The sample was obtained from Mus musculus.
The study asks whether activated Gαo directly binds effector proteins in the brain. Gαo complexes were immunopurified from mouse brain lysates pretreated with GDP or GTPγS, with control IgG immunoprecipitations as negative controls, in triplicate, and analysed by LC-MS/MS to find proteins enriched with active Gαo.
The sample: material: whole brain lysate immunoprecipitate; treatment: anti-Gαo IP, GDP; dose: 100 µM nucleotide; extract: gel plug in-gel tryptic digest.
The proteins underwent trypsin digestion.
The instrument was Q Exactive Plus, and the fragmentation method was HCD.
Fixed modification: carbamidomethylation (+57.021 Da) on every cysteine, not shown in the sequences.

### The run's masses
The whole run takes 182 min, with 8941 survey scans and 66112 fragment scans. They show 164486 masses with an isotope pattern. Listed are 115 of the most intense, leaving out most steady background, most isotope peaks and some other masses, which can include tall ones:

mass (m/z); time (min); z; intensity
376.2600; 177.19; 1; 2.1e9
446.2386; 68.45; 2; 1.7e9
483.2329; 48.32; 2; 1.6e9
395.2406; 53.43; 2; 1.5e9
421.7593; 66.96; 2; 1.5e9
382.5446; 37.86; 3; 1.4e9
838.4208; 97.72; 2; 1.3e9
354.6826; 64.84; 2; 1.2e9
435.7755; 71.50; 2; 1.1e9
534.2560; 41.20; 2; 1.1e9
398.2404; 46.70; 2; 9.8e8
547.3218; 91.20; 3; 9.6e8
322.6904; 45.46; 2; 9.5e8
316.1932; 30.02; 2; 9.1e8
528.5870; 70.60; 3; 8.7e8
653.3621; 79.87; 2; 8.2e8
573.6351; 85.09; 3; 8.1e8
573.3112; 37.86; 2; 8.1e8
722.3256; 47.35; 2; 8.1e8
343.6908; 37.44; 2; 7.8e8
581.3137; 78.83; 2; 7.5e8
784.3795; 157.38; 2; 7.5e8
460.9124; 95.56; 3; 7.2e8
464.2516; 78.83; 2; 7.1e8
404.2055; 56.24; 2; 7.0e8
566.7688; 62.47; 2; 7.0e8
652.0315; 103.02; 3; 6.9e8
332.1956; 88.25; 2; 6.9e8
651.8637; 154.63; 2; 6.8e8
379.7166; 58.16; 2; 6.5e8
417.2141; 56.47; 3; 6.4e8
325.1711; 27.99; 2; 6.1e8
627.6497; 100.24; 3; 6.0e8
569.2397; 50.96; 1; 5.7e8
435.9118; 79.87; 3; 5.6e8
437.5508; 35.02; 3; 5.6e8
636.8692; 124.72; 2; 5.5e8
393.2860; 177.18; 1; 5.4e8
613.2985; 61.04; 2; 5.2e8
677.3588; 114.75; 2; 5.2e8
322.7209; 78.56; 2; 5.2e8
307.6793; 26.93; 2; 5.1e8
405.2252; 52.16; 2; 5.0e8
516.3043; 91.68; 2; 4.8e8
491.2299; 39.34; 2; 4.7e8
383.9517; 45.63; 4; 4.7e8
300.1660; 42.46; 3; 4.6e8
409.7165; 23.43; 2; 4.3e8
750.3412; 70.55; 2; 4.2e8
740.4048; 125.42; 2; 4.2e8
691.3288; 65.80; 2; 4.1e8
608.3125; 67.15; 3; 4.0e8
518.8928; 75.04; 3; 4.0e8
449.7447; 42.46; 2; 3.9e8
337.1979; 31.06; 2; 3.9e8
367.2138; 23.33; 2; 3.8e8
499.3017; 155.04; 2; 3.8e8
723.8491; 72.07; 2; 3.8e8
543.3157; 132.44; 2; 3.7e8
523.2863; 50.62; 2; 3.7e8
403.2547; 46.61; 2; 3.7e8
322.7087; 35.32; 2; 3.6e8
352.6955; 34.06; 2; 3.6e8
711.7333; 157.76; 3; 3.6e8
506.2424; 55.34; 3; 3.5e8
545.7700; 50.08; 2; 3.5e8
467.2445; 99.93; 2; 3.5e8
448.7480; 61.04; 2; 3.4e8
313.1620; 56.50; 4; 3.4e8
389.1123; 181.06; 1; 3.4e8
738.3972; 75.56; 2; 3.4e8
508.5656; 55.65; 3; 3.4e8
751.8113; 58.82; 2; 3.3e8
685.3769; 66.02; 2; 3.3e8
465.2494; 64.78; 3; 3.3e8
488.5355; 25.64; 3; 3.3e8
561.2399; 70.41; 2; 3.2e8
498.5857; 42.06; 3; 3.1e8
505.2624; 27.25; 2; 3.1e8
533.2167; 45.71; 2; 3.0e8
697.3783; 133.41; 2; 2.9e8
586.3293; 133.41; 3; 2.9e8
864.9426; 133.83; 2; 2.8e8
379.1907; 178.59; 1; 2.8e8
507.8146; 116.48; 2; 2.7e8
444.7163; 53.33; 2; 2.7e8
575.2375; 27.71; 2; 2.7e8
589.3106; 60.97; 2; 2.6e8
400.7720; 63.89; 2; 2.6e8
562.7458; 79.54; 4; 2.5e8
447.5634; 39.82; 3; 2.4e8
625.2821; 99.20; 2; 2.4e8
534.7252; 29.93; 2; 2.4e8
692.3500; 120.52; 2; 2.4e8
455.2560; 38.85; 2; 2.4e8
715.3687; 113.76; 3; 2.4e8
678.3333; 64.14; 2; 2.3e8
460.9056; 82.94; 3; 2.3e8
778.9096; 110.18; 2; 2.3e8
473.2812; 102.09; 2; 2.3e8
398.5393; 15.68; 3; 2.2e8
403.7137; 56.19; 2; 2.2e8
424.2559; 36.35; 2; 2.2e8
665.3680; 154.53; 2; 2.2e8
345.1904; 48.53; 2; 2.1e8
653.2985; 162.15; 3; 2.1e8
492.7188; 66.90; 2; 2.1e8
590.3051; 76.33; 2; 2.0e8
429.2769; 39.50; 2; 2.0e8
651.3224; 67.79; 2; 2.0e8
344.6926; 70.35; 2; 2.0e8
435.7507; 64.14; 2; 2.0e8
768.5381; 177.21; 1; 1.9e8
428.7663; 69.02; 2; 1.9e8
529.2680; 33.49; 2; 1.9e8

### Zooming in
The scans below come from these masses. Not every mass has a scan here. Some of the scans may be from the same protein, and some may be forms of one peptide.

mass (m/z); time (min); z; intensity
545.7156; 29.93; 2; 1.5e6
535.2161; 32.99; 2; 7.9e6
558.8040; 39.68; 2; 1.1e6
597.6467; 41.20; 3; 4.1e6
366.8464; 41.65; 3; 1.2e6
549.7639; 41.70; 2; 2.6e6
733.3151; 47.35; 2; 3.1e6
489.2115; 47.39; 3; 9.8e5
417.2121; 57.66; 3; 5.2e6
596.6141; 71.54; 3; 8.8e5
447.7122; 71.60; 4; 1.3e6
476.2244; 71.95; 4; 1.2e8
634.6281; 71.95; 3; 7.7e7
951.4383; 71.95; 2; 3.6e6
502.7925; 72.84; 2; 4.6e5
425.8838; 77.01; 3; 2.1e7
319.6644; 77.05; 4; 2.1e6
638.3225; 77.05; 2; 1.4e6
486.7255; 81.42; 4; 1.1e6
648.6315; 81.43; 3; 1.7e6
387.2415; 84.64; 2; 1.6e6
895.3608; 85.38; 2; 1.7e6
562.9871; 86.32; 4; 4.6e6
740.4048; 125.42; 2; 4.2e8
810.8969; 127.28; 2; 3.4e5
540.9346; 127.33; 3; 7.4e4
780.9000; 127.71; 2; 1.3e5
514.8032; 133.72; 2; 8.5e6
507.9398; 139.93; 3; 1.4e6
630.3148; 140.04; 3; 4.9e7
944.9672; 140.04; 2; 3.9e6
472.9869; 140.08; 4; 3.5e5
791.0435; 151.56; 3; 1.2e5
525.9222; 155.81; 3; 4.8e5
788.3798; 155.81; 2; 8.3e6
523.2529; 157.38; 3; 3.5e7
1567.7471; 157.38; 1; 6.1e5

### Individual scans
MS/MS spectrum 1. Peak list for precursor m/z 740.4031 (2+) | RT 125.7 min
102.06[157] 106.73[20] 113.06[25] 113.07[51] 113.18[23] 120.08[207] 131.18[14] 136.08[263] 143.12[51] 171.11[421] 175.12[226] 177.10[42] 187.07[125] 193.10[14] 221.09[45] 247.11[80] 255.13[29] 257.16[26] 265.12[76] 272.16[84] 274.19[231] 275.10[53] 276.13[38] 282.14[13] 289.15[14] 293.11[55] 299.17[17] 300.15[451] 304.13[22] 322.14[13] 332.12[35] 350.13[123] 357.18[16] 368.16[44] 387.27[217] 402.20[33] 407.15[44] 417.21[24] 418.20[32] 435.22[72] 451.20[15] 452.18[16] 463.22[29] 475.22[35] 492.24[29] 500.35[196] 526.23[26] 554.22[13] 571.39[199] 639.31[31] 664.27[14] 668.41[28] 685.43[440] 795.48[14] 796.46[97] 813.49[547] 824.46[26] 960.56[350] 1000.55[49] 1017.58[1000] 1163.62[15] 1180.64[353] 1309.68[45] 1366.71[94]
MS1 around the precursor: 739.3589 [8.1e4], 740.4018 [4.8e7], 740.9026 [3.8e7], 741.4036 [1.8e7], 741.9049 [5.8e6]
Candidate peptides:
1. LGEYGFQNAILVR - possible, 50%
2. LGEYGFQNALIVR - possible, 50%
Mass alone cannot separate the I and L versions.
Matched peaks (first sequence):
mz,ion
102.06,imm. E
120.08,imm. F
136.08,imm. Y
143.12,a2
171.11,b2
175.12,y1
187.07,internal GE
193.10,internal YG-28
221.09,internal YG
257.16,y2-17
265.12,internal EY-28
272.16,a3
274.19,y2
275.10,internal EY-18
276.13,internal FQ
282.14,b3-18
293.11,internal EY
299.17,internal NAI
300.15,b3
332.12,internal GEY-18
350.13,internal GEY
368.16,internal YGF
387.27,y3
407.15,internal GEYG
435.22,a4
463.22,b4
500.35,y4
571.39,y5
668.41,y6-17
685.43,y6
796.46,y7-17
813.49,y7
960.56,y8
1000.55,y9-17
1017.58,y9
1163.62,y10-17
1180.64,y10
1309.68,y11
1366.71,y12

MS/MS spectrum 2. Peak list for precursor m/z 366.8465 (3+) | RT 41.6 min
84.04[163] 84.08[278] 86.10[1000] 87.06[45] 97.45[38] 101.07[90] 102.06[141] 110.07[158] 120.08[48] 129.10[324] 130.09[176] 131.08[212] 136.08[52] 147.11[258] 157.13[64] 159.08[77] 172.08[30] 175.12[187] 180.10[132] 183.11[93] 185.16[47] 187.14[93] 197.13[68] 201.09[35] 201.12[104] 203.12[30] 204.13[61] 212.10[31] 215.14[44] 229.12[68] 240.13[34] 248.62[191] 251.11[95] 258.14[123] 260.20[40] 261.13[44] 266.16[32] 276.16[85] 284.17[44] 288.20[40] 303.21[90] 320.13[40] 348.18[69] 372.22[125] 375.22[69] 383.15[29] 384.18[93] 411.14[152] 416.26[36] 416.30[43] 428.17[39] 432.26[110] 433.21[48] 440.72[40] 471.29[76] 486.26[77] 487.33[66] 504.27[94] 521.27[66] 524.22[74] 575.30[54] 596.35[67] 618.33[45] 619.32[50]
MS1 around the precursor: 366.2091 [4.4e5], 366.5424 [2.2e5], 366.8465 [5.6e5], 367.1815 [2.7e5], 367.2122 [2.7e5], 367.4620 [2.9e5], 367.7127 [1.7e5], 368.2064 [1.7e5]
Candidate peptides:
1. [Delta:H(2)C(2)]-SHCIAEVEK - probable, 90%
Matched peaks:
mz,ion
84.04,imm. E-18
84.08,imm. K-17
86.10,imm. L/I
102.06,imm. E
110.07,imm. H
129.10,y1-18
130.09,y1-17
147.11,y1
251.11,b2
258.14,y2-18
276.16,y2
375.22,y3
383.15,a3
411.14,b3
486.26,y4-18
504.27,y4
575.30,y5

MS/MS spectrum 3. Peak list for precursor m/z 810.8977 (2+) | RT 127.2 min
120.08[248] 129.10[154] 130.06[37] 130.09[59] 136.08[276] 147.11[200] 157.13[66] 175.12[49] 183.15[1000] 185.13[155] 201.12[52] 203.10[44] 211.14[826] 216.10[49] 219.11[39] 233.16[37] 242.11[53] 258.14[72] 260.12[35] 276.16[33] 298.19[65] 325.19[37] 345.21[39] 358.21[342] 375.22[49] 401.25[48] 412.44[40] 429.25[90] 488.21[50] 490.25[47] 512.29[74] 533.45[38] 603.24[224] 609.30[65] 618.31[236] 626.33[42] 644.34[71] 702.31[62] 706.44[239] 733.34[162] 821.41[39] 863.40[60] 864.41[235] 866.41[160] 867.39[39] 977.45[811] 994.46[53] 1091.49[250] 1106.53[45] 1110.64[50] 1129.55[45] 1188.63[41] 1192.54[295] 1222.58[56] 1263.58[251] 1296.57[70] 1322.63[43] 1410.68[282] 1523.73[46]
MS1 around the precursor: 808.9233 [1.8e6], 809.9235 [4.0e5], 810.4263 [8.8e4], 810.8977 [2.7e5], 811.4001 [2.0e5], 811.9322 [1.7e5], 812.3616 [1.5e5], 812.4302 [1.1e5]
Candidate peptides:
1. PLFATNPFDQDVEK - confident, 99%
Matched peaks:
mz,ion
120.08,imm. F
129.10,y1-18
130.09,y1-17
147.11,y1
183.15,a2
211.14,b2
216.10,internal TN
219.11,internal FA
258.14,y2-18
276.16,y2
358.21,b3
375.22,y3
401.25,a4
429.25,b4
488.21,internal PFDQ
490.25,y4
512.29,b5-18
603.24,internal PFDQD
618.31,y5
626.33,b6-18
644.34,b6
702.31,internal PFDQDV
733.34,y6
977.45,y8
1091.49,y9
1192.54,y10
1263.58,y11
1523.73,y13

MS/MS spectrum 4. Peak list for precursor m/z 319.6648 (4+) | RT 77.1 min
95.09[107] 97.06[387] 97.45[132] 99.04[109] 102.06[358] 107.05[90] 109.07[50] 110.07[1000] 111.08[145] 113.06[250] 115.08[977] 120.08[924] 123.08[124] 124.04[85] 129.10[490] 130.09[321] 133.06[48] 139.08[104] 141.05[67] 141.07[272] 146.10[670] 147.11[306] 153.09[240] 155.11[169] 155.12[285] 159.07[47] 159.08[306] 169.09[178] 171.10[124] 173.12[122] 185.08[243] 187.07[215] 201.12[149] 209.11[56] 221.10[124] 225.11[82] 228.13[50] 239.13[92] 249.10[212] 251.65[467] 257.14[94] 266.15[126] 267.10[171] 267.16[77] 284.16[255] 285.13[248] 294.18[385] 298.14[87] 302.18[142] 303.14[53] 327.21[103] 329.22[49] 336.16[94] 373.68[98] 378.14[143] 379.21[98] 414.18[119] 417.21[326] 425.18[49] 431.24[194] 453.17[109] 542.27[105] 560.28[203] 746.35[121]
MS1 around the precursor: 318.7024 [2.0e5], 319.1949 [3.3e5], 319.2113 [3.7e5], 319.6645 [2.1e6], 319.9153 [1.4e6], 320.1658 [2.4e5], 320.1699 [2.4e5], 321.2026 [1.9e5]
Candidate peptides:
1. [Delta:H(2)C(2)]-FKDLGEEHFK - probable, 85%
Matched peaks:
mz,ion
102.06,imm. E
110.07,imm. H
120.08,imm. F
129.10,y1-18
130.09,y1-17
146.10,a1
147.11,y1
209.11,b3^2+
257.14,b4-17^2+
294.18,y2
302.18,b2
336.16,y5-18^2+
373.68,y6^2+
414.18,internal EHF
417.21,b3
431.24,y3
453.17,internal GEEH
542.27,y4-18
560.28,y4
746.35,y6

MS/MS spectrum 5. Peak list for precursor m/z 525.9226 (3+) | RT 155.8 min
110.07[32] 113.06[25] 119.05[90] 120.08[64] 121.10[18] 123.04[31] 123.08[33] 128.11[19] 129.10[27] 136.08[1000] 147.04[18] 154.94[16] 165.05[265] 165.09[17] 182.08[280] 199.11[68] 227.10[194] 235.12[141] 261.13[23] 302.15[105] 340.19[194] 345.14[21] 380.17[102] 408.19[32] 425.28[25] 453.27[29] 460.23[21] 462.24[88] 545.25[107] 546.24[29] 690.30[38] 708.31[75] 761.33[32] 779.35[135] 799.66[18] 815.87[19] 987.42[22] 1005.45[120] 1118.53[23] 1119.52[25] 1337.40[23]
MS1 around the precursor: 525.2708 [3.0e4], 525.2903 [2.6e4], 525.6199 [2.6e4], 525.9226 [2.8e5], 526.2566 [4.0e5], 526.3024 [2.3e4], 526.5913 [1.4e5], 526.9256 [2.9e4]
Candidate peptides:
1. HPYFYAPELLYY - confident, 99%
Matched peaks:
mz,ion
110.07,imm. H
120.08,imm. F
136.08,imm. Y
182.08,y1
199.11,internal PE-28
227.10,internal PE
235.12,b2
340.19,internal PEL
345.14,y2
380.17,b3-18
408.19,internal PYF
453.27,internal PELL
545.25,b4
690.30,b5-18
708.31,b5
779.35,b6
1005.45,b8
1118.53,b9

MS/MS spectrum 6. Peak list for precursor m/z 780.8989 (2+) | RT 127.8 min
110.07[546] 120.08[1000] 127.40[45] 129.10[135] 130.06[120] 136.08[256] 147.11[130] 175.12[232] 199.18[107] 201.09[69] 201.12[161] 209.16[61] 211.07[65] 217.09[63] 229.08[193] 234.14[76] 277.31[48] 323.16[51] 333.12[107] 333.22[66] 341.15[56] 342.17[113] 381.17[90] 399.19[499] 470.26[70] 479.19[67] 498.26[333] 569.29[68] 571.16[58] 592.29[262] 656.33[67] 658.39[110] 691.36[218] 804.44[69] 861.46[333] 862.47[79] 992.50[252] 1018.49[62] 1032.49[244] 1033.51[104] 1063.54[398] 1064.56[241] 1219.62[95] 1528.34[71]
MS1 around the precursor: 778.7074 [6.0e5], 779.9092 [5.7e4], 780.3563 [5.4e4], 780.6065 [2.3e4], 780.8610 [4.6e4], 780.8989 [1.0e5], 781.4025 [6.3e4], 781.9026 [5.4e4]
Candidate peptides:
1. [Acetyl]-ADIGVAMGIVGSDVSK - probable, 85%
Matched peaks:
mz,ion
129.10,y1-18
147.11,y1
201.09,a2
211.07,b2-18
229.08,b2
234.14,y2
333.22,y3
342.17,b3
381.17,b4-18
399.19,b4
470.26,a5
498.26,b5
569.29,b6
592.29,y6
691.36,y7
804.44,y8
861.46,y9
992.50,y10
1063.54,y11
1219.62,y13

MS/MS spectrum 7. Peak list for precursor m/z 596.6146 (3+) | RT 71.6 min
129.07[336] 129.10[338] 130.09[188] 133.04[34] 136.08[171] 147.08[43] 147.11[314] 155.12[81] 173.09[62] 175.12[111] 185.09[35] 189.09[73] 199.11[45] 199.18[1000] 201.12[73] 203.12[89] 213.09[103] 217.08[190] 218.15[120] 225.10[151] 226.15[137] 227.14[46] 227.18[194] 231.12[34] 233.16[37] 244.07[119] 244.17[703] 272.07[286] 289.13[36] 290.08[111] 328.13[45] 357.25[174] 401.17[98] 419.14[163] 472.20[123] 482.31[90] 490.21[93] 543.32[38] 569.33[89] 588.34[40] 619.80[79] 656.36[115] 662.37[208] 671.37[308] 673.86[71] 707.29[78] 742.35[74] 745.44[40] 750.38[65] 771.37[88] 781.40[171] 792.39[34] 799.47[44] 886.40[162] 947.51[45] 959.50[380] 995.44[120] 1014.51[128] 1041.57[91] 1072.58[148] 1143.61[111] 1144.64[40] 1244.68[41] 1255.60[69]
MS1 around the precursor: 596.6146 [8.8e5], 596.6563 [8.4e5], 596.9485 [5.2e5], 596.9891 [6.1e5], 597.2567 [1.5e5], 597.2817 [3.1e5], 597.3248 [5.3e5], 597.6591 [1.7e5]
Candidate peptides:
1. ECFLSHKDDSPDLPK - confident, 99%
Matched peaks:
mz,ion
129.10,y1-18
130.09,y1-17
133.04,imm. C(cam)
147.11,y1
226.15,y2-18
227.14,y2-17
244.17,y2
272.07,b2-18
290.08,b2
357.25,y3
419.14,b3-18
569.33,y5
619.80,y11^2+
656.36,y6
707.29,b12-18^2+
1014.51,y9

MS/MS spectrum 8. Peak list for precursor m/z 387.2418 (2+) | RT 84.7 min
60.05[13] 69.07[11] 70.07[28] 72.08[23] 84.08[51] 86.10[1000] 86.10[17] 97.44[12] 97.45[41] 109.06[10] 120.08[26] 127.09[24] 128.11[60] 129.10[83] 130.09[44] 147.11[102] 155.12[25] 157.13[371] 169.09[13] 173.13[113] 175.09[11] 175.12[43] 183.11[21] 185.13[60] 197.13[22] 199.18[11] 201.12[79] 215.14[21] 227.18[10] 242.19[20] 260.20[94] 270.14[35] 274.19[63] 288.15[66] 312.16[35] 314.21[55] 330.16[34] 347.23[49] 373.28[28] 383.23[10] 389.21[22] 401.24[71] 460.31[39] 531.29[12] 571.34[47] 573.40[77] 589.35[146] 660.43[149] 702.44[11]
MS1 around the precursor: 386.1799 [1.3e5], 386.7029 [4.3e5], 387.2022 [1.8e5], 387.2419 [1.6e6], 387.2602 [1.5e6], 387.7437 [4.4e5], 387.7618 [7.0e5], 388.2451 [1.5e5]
Candidate peptides:
1. AIELSLK - probable, 95%
Matched peaks:
mz,ion
60.05,imm. S
84.08,imm. K-17
86.10,imm. L/I
129.10,y1-18
130.09,y1-17
147.11,y1
157.13,a2
173.13,internal LS-28
183.11,internal LS-18
185.13,b2
201.12,internal LS
242.19,y2-18
260.20,y2
312.16,internal ELS-18
314.21,internal LSL
330.16,internal ELS
347.23,y3
460.31,y4
571.34,y5-18
589.35,y5
702.44,y6

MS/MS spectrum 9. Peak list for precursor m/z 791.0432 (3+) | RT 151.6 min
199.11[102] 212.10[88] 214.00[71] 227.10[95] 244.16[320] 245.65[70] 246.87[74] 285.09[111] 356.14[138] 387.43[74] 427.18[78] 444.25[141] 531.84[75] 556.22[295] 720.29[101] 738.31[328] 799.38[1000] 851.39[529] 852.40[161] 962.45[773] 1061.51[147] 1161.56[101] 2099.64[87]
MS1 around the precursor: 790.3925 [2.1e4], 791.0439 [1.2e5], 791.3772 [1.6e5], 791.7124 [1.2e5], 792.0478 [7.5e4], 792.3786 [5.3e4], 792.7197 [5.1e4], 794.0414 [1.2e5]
Candidate peptides:
1. DPNTYFIVGTAMVYPEEAEPK - probable, 90%
Matched peaks:
mz,ion
199.11,internal PE-28
212.10,internal PN
227.10,internal PE
244.16,y2
356.14,internal PEE
427.18,internal PEEA
444.25,y4
556.22,internal PEEAE
720.29,b6-18
738.31,b6
799.38,y7
851.39,b7
962.45,y8
1061.51,y9
1161.56,b11-18

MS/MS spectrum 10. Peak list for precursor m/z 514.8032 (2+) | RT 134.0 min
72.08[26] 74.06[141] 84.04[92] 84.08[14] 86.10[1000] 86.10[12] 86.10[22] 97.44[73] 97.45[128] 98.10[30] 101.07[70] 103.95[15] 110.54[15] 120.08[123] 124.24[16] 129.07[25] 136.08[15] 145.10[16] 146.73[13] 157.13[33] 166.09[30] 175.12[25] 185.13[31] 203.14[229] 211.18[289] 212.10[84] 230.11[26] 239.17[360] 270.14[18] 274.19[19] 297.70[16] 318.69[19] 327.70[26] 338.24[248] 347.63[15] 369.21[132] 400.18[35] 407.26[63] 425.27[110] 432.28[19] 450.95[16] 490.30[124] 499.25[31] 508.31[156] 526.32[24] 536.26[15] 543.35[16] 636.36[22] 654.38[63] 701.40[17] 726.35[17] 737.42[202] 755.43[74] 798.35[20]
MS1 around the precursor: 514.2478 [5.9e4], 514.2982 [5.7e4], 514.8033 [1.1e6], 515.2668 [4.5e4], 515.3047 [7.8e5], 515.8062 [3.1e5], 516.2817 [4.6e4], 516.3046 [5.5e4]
Candidate peptides:
1. [Delta:H(2)C(2)]-LVVSTQTALA - probable, 90%
Matched peaks:
mz,ion
72.08,imm. V
74.06,imm. T
84.04,imm. Q-17
86.10,imm. L/I
101.07,imm. Q
185.13,y2-18
203.14,y2
211.18,a2
212.10,internal TQ-18
230.11,internal TQ
239.17,b2
338.24,b3
407.26,b4-18
425.27,b4
508.31,b5-18
526.32,b5
636.36,b6-18
654.38,b6
737.42,b7-18
755.43,b7

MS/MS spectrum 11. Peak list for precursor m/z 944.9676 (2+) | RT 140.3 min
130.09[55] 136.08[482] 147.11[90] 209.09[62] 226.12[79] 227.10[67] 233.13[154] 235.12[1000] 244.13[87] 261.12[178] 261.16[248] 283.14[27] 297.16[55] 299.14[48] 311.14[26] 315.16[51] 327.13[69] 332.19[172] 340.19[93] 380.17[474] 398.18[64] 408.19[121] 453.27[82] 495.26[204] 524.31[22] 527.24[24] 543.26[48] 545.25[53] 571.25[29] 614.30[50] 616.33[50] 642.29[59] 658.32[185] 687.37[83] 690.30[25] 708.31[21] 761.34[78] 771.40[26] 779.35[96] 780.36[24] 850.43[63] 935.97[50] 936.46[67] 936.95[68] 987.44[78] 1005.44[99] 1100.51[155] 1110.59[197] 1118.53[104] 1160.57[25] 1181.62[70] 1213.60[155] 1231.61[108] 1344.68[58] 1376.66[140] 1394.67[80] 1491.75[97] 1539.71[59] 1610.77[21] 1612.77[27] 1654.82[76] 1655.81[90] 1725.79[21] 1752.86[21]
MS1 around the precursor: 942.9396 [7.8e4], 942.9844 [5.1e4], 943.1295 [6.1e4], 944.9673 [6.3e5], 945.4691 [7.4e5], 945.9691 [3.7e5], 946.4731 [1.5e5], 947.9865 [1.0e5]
Against scan 5, the neutral mass is about 313.17 Da heavier. Recurring here: scan 5's b2, b4, b5, b6, b8 and b9. Shifted by that mass: that scan's y1 to 495.26 (y4 here), y2 to 658.32 (y5 here).
Candidate peptides:
1. HPYFYAPELLYYANK - confident, 99%
Matched peaks:
mz,ion
130.09,y1-17
136.08,imm. Y
147.11,y1
209.09,internal PE-18
227.10,internal PE
233.13,internal PY-28
235.12,b2
244.13,y2-17
261.12,internal PY
261.16,y2
283.14,internal YF-28
299.14,internal YY-28
311.14,internal YF
315.16,y3-17
327.13,internal YY
332.19,y3
340.19,internal PEL
380.17,b3-18
398.18,b3
408.19,internal PYF
453.27,internal PELL
495.26,y4
527.24,b4-18
545.25,b4
642.29,internal PYFYA
658.32,y5
690.30,b5-18
708.31,b5
761.34,b6-18
771.40,y6
779.35,b6
935.97,p-18^2+
936.46,p-18^2+ M+1
987.44,b8-18
1005.44,b8
1100.51,b9-18
1110.59,y9
1118.53,b9
1181.62,y10
1213.60,b10-18
1231.61,b10
1344.68,y11
1376.66,b11-18
1394.67,b11
1491.75,y12
1539.71,b12-18
1610.77,b13-18
1654.82,y13
1655.81,y13 M+1
1725.79,b14-17

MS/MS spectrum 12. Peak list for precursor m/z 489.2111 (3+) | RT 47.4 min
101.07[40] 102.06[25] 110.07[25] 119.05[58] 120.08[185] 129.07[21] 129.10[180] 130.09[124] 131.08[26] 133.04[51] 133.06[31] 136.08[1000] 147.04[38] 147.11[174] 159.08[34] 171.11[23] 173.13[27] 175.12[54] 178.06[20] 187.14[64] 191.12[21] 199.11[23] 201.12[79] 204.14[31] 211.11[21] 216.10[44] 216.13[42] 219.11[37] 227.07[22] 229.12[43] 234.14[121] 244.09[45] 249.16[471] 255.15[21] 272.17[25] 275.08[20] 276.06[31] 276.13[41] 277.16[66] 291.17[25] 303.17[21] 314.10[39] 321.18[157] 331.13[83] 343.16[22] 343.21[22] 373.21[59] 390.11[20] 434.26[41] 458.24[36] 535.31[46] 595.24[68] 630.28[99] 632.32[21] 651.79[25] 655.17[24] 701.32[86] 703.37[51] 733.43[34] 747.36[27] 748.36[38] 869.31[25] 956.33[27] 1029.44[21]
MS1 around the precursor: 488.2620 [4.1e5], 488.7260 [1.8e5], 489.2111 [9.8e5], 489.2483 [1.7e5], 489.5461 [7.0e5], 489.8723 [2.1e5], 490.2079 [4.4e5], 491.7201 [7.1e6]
Candidate peptides:
1. YICDNQDTISSK with a sodium ion in place of a proton (+21.982 Da); the site is not settled - probable, 90%
Matched peaks:
mz,ion
101.07,imm. Q
129.10,y1-18
130.09,y1-17
133.04,imm. C(cam)
136.08,imm. Y
147.11,y1
173.13,internal IS-28
201.12,internal IS
216.13,y2-18
234.14,y2
249.16,a2
276.06,internal CD
277.16,b2
303.17,y3-18
321.18,y3
390.11,internal CDN
434.26,y4
535.31,y5
595.24,y10^2+
651.79,y11^2+
1029.44,y9

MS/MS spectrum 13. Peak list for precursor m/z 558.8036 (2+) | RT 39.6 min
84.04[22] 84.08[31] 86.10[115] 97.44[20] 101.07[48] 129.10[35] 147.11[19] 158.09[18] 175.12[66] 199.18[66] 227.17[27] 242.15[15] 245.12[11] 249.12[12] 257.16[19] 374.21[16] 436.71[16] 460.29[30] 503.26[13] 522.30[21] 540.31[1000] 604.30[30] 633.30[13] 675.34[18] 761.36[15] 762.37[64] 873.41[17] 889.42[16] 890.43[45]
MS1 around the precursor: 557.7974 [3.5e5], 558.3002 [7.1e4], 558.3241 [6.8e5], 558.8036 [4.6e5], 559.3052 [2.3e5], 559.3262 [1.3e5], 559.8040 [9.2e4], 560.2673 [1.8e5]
Candidate peptides:
1. LLQSATEAQR - confident, 99%
Matched peaks:
mz,ion
84.04,imm. E-18
86.10,imm. L/I
101.07,imm. Q
158.09,y1-17
175.12,y1
199.18,a2
227.17,b2
374.21,y3
436.71,y8-18^2+
503.26,y4
604.30,y5
675.34,y6
762.37,y7
873.41,y8-17
890.43,y8

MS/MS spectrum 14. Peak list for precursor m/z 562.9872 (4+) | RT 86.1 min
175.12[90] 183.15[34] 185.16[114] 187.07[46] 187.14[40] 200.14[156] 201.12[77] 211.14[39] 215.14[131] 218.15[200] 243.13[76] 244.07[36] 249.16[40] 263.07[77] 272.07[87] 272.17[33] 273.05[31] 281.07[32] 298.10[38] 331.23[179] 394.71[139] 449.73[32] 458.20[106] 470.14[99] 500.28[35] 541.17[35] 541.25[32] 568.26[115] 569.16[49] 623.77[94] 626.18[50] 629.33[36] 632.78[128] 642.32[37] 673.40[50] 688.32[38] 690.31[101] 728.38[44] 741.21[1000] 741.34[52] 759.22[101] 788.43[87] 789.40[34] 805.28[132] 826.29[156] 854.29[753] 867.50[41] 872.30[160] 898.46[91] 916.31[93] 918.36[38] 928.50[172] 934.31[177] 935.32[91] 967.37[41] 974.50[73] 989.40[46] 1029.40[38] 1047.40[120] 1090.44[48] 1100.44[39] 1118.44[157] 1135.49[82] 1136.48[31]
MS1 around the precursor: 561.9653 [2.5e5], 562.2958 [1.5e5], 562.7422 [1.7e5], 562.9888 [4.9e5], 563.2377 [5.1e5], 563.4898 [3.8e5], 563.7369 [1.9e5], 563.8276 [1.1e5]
Candidate peptides: no reliable match

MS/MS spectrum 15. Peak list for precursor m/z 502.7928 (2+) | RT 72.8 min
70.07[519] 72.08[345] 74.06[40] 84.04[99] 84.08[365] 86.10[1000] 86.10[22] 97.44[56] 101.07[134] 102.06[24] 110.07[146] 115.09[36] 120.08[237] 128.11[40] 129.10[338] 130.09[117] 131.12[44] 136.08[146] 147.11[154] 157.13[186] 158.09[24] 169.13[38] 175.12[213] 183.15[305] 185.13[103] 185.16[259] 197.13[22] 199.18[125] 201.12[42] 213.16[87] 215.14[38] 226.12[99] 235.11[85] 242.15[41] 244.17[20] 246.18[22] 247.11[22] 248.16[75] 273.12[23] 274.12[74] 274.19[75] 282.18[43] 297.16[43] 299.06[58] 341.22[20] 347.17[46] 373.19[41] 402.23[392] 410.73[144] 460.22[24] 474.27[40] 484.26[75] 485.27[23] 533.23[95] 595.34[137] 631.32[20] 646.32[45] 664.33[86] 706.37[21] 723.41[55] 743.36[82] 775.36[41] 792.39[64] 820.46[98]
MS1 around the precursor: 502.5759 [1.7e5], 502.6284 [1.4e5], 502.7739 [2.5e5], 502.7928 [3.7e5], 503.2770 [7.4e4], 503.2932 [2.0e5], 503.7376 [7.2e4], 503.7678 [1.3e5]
Candidate peptides:
1. LAPQAYLTK - confident, 99%
Matched peaks:
mz,ion
70.07,imm. P
74.06,imm. T
84.04,imm. Q-17
84.08,imm. K-17
86.10,imm. L/I
101.07,imm. Q
129.10,y1-18
130.09,y1-17
136.08,imm. Y
147.11,y1
157.13,a2
185.13,b2
248.16,y2
282.18,b3
297.16,internal APQ
410.73,y7^2+
460.22,internal PQAY
595.34,y5
706.37,y6-17
723.41,y6
820.46,y7

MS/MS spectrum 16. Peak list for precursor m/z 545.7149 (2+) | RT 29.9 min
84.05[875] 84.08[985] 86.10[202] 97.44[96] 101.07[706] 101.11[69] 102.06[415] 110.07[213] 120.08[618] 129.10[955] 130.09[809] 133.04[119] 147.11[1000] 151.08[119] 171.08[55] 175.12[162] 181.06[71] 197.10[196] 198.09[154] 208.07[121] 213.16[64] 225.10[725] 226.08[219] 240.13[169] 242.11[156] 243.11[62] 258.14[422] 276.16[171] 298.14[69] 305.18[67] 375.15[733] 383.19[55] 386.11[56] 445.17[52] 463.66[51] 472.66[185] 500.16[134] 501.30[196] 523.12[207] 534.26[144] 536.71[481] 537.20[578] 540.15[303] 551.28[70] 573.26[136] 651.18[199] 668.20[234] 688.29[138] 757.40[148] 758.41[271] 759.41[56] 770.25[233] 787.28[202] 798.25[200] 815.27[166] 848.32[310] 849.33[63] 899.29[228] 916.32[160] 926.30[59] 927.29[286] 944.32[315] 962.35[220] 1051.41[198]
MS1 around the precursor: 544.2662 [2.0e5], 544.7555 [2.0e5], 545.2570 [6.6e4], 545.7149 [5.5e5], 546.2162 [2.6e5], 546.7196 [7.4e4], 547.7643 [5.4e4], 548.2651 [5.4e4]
Candidate peptides:
1. QNCDQFEK and a sodium ion in place of a proton (+21.982 Da), position not fixed by the fragments - probable, 90%
Matched peaks:
mz,ion
84.05,imm. E-18
84.08,imm. K-17
101.07,a1
101.11,imm. K
102.06,imm. E
120.08,imm. F
129.10,y1-18
130.09,y1-17
133.04,imm. C(cam)
147.11,y1
225.10,b2-18
226.08,b2-17
243.11,b2
258.14,y2-18
276.16,y2
375.15,a3
386.11,b3-17
523.12,b4-17
534.26,y4-17
536.71,p-18^2+
537.20,p-17^2+
540.15,b4
551.28,y4
651.18,b5-17
668.20,b5
688.29,y5
787.28,a6
798.25,b6-17
815.27,b6
848.32,y6
916.32,a7
926.30,b7-18
927.29,b7-17
944.32,b7
962.35,y7

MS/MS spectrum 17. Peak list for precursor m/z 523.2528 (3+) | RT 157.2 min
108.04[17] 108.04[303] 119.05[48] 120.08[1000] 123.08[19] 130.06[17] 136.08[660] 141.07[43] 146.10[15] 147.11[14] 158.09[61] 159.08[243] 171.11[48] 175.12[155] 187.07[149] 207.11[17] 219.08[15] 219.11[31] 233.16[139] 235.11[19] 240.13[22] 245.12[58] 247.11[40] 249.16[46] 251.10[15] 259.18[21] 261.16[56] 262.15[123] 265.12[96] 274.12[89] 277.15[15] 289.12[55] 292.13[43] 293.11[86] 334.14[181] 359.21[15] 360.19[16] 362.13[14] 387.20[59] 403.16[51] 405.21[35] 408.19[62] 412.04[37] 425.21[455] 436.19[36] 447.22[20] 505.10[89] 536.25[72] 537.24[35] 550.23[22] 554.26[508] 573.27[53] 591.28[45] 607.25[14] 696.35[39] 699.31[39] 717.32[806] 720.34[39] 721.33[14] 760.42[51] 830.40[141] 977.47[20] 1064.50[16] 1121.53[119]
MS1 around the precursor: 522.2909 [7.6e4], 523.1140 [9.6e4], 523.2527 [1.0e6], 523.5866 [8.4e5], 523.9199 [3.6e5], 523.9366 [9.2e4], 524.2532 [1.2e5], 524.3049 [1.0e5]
Candidate peptides:
1. DAFLGSFLYEYSR - confident, 99%
Matched peaks:
mz,ion
120.08,imm. F
136.08,imm. Y
158.09,y1-17
159.08,a2
171.11,internal LG
175.12,y1
187.07,b2
207.11,internal SF-28
219.11,internal AF
233.16,internal FL-28
235.11,internal SF
245.12,y2-17
249.16,internal LY-28
251.10,internal YS
261.16,internal FL
262.15,y2
265.12,internal YE-28
274.12,internal GSF-18
277.15,internal LY
292.13,internal GSF
293.11,internal YE
334.14,b3
405.21,internal FLGS
408.19,y3-17
425.21,y3
447.22,b4
536.25,y4-18
554.26,y4
573.27,b6-18
591.28,b6
699.31,y5-18
717.32,y5
720.34,b7-18
830.40,y6
977.47,y7
1064.50,y8
1121.53,y9

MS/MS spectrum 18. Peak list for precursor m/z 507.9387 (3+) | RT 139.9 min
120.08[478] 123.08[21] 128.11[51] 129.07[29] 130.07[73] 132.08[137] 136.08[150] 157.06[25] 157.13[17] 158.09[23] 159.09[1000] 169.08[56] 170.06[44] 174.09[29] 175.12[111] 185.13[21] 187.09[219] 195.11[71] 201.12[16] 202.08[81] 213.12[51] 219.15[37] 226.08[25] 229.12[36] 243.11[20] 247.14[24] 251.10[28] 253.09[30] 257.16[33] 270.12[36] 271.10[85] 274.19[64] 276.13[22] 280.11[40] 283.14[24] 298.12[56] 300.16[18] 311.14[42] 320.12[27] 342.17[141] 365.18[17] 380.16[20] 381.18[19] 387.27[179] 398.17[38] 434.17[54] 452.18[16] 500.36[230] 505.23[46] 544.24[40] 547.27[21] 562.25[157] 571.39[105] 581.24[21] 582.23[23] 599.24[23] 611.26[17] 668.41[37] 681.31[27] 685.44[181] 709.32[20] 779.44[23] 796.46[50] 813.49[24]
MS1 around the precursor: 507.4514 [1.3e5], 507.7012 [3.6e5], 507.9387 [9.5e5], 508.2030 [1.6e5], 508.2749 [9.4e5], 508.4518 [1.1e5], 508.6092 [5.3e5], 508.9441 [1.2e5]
Candidate peptides:
1. [Acetyl]-LGEYGFQNAILVR - possible, 45%
2. [Acetyl]-LGEYGFQNALIVR - possible, 45%
Mass alone cannot separate the I and L versions.
Matched peaks (first sequence):
mz,ion
120.08,imm. F
128.11,a1
136.08,imm. Y
158.09,y1-17
175.12,y1
185.13,a2
195.11,b2-18
213.12,b2
243.11,internal QN
257.16,y2-17
274.19,y2
276.13,internal FQ
342.17,b3
387.27,y3
500.36,y4
505.23,b4
544.24,b5-18
562.25,b5
571.39,y5
668.41,y6-17
685.44,y6
709.32,b6
796.46,y7-17
813.49,y7

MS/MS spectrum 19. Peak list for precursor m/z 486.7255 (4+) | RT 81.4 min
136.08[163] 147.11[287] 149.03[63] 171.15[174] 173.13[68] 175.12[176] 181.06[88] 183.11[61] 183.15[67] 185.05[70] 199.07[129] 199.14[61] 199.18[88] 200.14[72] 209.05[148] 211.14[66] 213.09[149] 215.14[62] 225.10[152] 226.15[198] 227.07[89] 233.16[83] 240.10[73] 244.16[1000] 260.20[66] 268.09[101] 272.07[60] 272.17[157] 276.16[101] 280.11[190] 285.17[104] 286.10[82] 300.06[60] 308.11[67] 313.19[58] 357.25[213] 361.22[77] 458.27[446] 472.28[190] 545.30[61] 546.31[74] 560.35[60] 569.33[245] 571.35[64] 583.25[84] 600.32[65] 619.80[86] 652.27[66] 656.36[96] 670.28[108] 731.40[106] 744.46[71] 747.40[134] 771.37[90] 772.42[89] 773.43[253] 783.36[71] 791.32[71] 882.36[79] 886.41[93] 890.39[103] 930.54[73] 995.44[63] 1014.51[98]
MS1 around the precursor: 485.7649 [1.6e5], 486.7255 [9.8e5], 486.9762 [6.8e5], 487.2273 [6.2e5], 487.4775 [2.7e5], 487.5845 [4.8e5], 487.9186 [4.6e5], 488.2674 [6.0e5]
Compared with scan 7, this peptide measures about 156.05 Da heavier. Recurring here: that scan's y1, y2, y3, y5, y6, y9 and y11^2+.
Candidate peptides:
1. [Acetyl]-NECFLSHKDDSPDLPK - probable, 85%
Matched peaks:
mz,ion
147.11,y1
226.15,y2-18
244.16,y2
268.09,b2-18
285.17,y5^2+
286.10,b2
357.25,y3
472.28,y4
569.33,y5
619.80,y11^2+
656.36,y6
886.41,y8
890.39,b15-18^2+
1014.51,y9

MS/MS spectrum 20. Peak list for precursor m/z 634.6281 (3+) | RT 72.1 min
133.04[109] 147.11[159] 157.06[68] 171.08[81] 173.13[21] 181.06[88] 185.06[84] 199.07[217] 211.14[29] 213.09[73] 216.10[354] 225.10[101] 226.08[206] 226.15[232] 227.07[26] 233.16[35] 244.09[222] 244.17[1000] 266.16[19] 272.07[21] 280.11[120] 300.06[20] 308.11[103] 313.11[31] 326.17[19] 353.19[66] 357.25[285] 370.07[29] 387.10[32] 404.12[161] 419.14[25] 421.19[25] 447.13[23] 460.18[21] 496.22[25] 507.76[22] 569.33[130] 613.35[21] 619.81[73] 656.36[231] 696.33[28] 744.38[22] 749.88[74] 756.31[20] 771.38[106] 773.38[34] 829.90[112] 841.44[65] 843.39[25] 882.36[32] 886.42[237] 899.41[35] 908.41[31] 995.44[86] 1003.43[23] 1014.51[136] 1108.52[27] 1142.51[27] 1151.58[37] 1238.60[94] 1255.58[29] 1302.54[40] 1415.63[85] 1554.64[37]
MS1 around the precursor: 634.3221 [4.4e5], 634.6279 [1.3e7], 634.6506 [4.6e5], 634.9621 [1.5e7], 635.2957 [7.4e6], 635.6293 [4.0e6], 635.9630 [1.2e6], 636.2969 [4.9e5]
Relative to scan 19, this peptide measures about 42.01 Da lighter. Recurring here: scan 19's y1, y2, y3, y5, y6, y8, y9 and y11^2+. Shifted by that mass: scan 19's b2 to 244.09.
Candidate peptides:
1. NECFLSHKDDSPDLPK - confident, 99%
Matched peaks:
mz,ion
133.04,imm. C(cam)
147.11,y1
211.14,internal LP
213.09,internal PD
216.10,a2
225.10,internal SH
226.08,b2-18
226.15,y2-18
227.07,b2-17
244.09,b2
244.17,y2
266.16,internal HK
280.11,internal CF-28
308.11,internal CF
326.17,internal PDL
353.19,internal SHK
357.25,y3
387.10,b3-17
404.12,b3
421.19,internal CFL
496.22,internal HKDD
507.76,y9^2+
569.33,y5
619.81,y11^2+
656.36,y6
749.88,y13^2+
829.90,y14^2+
886.42,y8
1014.51,y9
1151.58,y10
1238.60,y11

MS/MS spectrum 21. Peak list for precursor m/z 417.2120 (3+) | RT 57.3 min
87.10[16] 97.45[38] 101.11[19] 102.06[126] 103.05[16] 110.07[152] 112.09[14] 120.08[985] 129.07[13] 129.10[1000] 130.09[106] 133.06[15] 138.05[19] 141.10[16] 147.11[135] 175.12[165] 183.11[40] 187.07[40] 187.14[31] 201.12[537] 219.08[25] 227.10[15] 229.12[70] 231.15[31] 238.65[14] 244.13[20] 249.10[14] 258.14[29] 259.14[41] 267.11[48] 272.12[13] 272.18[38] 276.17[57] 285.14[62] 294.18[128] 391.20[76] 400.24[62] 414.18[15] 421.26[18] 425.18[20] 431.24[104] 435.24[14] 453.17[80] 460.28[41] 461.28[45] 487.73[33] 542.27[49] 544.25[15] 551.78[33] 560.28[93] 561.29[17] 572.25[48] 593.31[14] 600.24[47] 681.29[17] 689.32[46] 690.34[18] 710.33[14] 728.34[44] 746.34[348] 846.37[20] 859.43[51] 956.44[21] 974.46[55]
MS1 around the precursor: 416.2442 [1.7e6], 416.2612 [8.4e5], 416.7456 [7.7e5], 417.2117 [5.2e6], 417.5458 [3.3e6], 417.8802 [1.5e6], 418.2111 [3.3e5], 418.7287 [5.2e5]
Compared with scan 4, this peptide measures about 26.02 Da lighter. The peaks in common include that scan's y1, y2, y3, y4 and y6. Moved by the same mass: that scan's b2 to 276.17, b3 to 391.20.
Candidate peptides:
1. FKDLGEEHFK - confident, 99%
Matched peaks:
mz,ion
101.11,imm. K
102.06,imm. E
110.07,imm. H
120.08,imm. F
129.10,y1-18
130.09,y1-17
147.11,y1
187.07,internal GE
201.12,internal DL-28
229.12,internal DL
244.13,b4-17^2+
249.10,internal EH-18
259.14,b2-17
267.11,internal EH
276.17,b2
285.14,internal HF
294.18,y2
391.20,b3
414.18,internal EHF
431.24,y3
453.17,internal GEEH
487.73,y8^2+
542.27,y4-18
551.78,y9^2+
560.28,y4
689.32,y5
690.34,b6
728.34,y6-18
746.34,y6
859.43,y7
956.44,b8
974.46,y8

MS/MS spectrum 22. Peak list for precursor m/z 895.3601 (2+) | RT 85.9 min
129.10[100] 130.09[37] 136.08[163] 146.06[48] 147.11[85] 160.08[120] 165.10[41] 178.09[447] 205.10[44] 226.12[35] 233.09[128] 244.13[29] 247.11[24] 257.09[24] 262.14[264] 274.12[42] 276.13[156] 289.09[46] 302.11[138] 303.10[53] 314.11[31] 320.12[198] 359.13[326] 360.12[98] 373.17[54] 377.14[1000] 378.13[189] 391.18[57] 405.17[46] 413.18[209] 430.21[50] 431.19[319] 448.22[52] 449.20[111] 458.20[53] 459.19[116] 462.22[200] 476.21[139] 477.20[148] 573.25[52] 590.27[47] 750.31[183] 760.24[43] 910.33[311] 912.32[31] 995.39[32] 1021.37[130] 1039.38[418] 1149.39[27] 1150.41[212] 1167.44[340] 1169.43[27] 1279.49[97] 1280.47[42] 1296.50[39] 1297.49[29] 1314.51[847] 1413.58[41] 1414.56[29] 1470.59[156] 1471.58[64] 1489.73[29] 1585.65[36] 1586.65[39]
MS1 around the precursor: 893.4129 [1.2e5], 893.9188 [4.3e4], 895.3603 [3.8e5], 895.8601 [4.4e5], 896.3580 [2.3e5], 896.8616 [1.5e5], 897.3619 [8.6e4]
Candidate peptides:
1. [Acetyl]-YNGVFQECCQAEDK - unlikely, 25%
Matched peaks:
mz,ion
129.10,y1-18
130.09,y1-17
136.08,imm. Y
147.11,y1
178.09,a1
244.13,y2-18
262.14,y2
276.13,internal FQ
289.09,internal CQ
302.11,b2-18
303.10,b2-17
320.12,b2
359.13,b3-18
360.12,b3-17
373.17,y3-18
377.14,b3
391.18,y3
405.17,internal FQE
448.22,a4
458.20,b4-18
459.19,b4-17
462.22,y4
476.21,b4
573.25,y5-17
590.27,y5
750.31,y6
910.33,y7
1021.37,y8-18
1039.38,y8
1150.41,y9-17
1167.44,y9
1296.50,y10-18
1297.49,y10-17
1314.51,y10
1413.58,y11
1470.59,y12

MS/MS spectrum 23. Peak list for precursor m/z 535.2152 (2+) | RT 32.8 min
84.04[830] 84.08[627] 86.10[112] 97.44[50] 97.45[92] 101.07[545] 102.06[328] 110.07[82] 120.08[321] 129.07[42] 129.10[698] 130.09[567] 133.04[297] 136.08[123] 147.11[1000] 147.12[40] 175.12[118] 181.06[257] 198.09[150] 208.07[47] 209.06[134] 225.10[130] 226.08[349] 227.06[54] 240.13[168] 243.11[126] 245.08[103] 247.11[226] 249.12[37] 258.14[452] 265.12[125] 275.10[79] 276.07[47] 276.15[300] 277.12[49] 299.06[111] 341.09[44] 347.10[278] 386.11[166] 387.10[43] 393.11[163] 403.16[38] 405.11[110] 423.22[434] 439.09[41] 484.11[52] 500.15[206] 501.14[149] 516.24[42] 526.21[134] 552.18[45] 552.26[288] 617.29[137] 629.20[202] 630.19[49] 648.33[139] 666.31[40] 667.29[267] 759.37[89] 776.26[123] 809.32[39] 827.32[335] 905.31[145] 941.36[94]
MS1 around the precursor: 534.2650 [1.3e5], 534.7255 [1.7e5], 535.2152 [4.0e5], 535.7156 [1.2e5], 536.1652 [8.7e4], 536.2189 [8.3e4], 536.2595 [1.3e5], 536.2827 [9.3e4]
Relative to scan 16, this peptide measures about 21.00 Da lighter. The peaks in common include scan 16's b2, y1 and y2. Moved by the same mass: that scan's y5 to 667.29, y6 to 827.32, y7 to 941.36.
Candidate peptides:
1. QNCDQ[Deamidated]FEK - confident, 99%
Matched peaks:
mz,ion
84.04,imm. E-18
84.08,imm. K-17
101.07,a1
102.06,imm. E
120.08,imm. F
129.10,y1-18
130.09,y1-17
133.04,imm. C(cam)
147.11,y1
225.10,b2-18
226.08,b2-17
243.11,b2
245.08,internal DQ[Deamidated]
249.12,internal Q[Deamidated]F-28
258.14,y2-18
276.07,internal CD
276.15,y2
277.12,internal Q[Deamidated]F
386.11,b3-17
405.11,internal CDQ[Deamidated]
423.22,y3
500.15,b4-18
501.14,b4-17
526.21,p-18^2+
552.26,y4
629.20,b5-18
667.29,y5
776.26,b6-18
809.32,y6-18
827.32,y6
905.31,b7-18
941.36,y7

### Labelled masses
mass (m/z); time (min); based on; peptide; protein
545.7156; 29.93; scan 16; QNCDQFEK + a sodium ion in place of a proton (+21.982 Da) (site open); ALB of Bos taurus, a contaminant
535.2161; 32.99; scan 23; QNCDQ[Deamidated]FEK; ALB of Bos taurus, a contaminant
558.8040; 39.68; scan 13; LLQSATEAQR; Brinp1
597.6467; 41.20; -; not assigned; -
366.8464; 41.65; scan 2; [Delta:H(2)C(2)]-SHCIAEVEK; ALB of Bos taurus, a contaminant
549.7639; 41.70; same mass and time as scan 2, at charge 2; [Delta:H(2)C(2)]-SHCIAEVEK; ALB of Bos taurus, a contaminant
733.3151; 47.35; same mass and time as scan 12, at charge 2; YICDNQDTISSK and a sodium ion in place of a proton (+21.982 Da), position not fixed by the fragments; ALB of Bos taurus, a contaminant
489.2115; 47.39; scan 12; YICDNQDTISSK, carrying a sodium ion in place of a proton (+21.982 Da) at an undetermined site; ALB of Bos taurus, a contaminant
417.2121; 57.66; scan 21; FKDLGEEHFK; ALB of Bos taurus, a contaminant
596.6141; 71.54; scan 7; ECFLSHKDDSPDLPK; ALB of Bos taurus, a contaminant
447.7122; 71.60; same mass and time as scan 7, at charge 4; ECFLSHKDDSPDLPK; ALB of Bos taurus, a contaminant
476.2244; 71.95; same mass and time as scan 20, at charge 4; NECFLSHKDDSPDLPK; ALB of Bos taurus, a contaminant
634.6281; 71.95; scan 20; NECFLSHKDDSPDLPK; ALB of Bos taurus, a contaminant
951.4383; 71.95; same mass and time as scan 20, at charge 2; NECFLSHKDDSPDLPK; ALB of Bos taurus, a contaminant
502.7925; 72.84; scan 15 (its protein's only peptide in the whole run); LAPQAYLTK; Tlcd1 (rests on one peptide)
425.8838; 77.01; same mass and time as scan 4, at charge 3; [Delta:H(2)C(2)]-FKDLGEEHFK; ALB of Bos taurus, a contaminant
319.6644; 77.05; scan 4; [Delta:H(2)C(2)]-FKDLGEEHFK; ALB of Bos taurus, a contaminant
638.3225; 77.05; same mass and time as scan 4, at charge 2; [Delta:H(2)C(2)]-FKDLGEEHFK; ALB of Bos taurus, a contaminant
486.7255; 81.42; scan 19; [Acetyl]-NECFLSHKDDSPDLPK; ALB of Bos taurus, a contaminant
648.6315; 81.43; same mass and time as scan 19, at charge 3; [Acetyl]-NECFLSHKDDSPDLPK; ALB of Bos taurus, a contaminant
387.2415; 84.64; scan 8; AIELSLK; Stam
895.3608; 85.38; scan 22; [Acetyl]-YNGVFQECCQAEDK (only a guess); ALB of Bos taurus, a contaminant, if the peptide is right
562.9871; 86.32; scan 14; not assigned; -
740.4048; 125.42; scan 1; LGEYGFQNAILVR (I or L uncertain); ALB of Bos taurus, a contaminant
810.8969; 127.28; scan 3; PLFATNPFDQDVEK; Stam
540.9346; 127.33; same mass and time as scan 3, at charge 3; PLFATNPFDQDVEK; Stam
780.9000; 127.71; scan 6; [Acetyl]-ADIGVAMGIVGSDVSK; Atp1a1
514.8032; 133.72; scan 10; [Delta:H(2)C(2)]-LVVSTQTALA; ALB of Bos taurus, a contaminant
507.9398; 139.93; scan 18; [Acetyl]-LGEYGFQNAILVR (I or L uncertain); ALB of Bos taurus, a contaminant
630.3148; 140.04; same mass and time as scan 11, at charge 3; HPYFYAPELLYYANK; ALB of Bos taurus, a contaminant
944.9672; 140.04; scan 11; HPYFYAPELLYYANK; ALB of Bos taurus, a contaminant
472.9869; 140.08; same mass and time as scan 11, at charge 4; HPYFYAPELLYYANK; ALB of Bos taurus, a contaminant
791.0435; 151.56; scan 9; DPNTYFIVGTAMVYPEEAEPK; Ddb1
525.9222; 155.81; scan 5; HPYFYAPELLYY; ALB of Bos taurus, a contaminant
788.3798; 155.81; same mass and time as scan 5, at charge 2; HPYFYAPELLYY; ALB of Bos taurus, a contaminant
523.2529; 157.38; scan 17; DAFLGSFLYEYSR; ALB of Bos taurus, a contaminant
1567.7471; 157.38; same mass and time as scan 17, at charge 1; DAFLGSFLYEYSR; ALB of Bos taurus, a contaminant

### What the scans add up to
- Scans 1, 2, 4, 5, 7, 10, 11, 12, 16, 17, 18, 19, 20, 21 and 23: 11 peptides of Albumin (ALB, P02769, Bos taurus), a common contaminant. These scans cover residues 35-44, 123-138, 169-183, 286-297, 310-318, 347-359, 413-433 and 598-607 of its 607 residues. Scan 22 may belong here too.
- Scans 3 and 8: 2 peptides of Signal transducing adapter molecule 1 (Stam, P70297). These scans cover residues 2-15 and 179-185 of its 548 residues.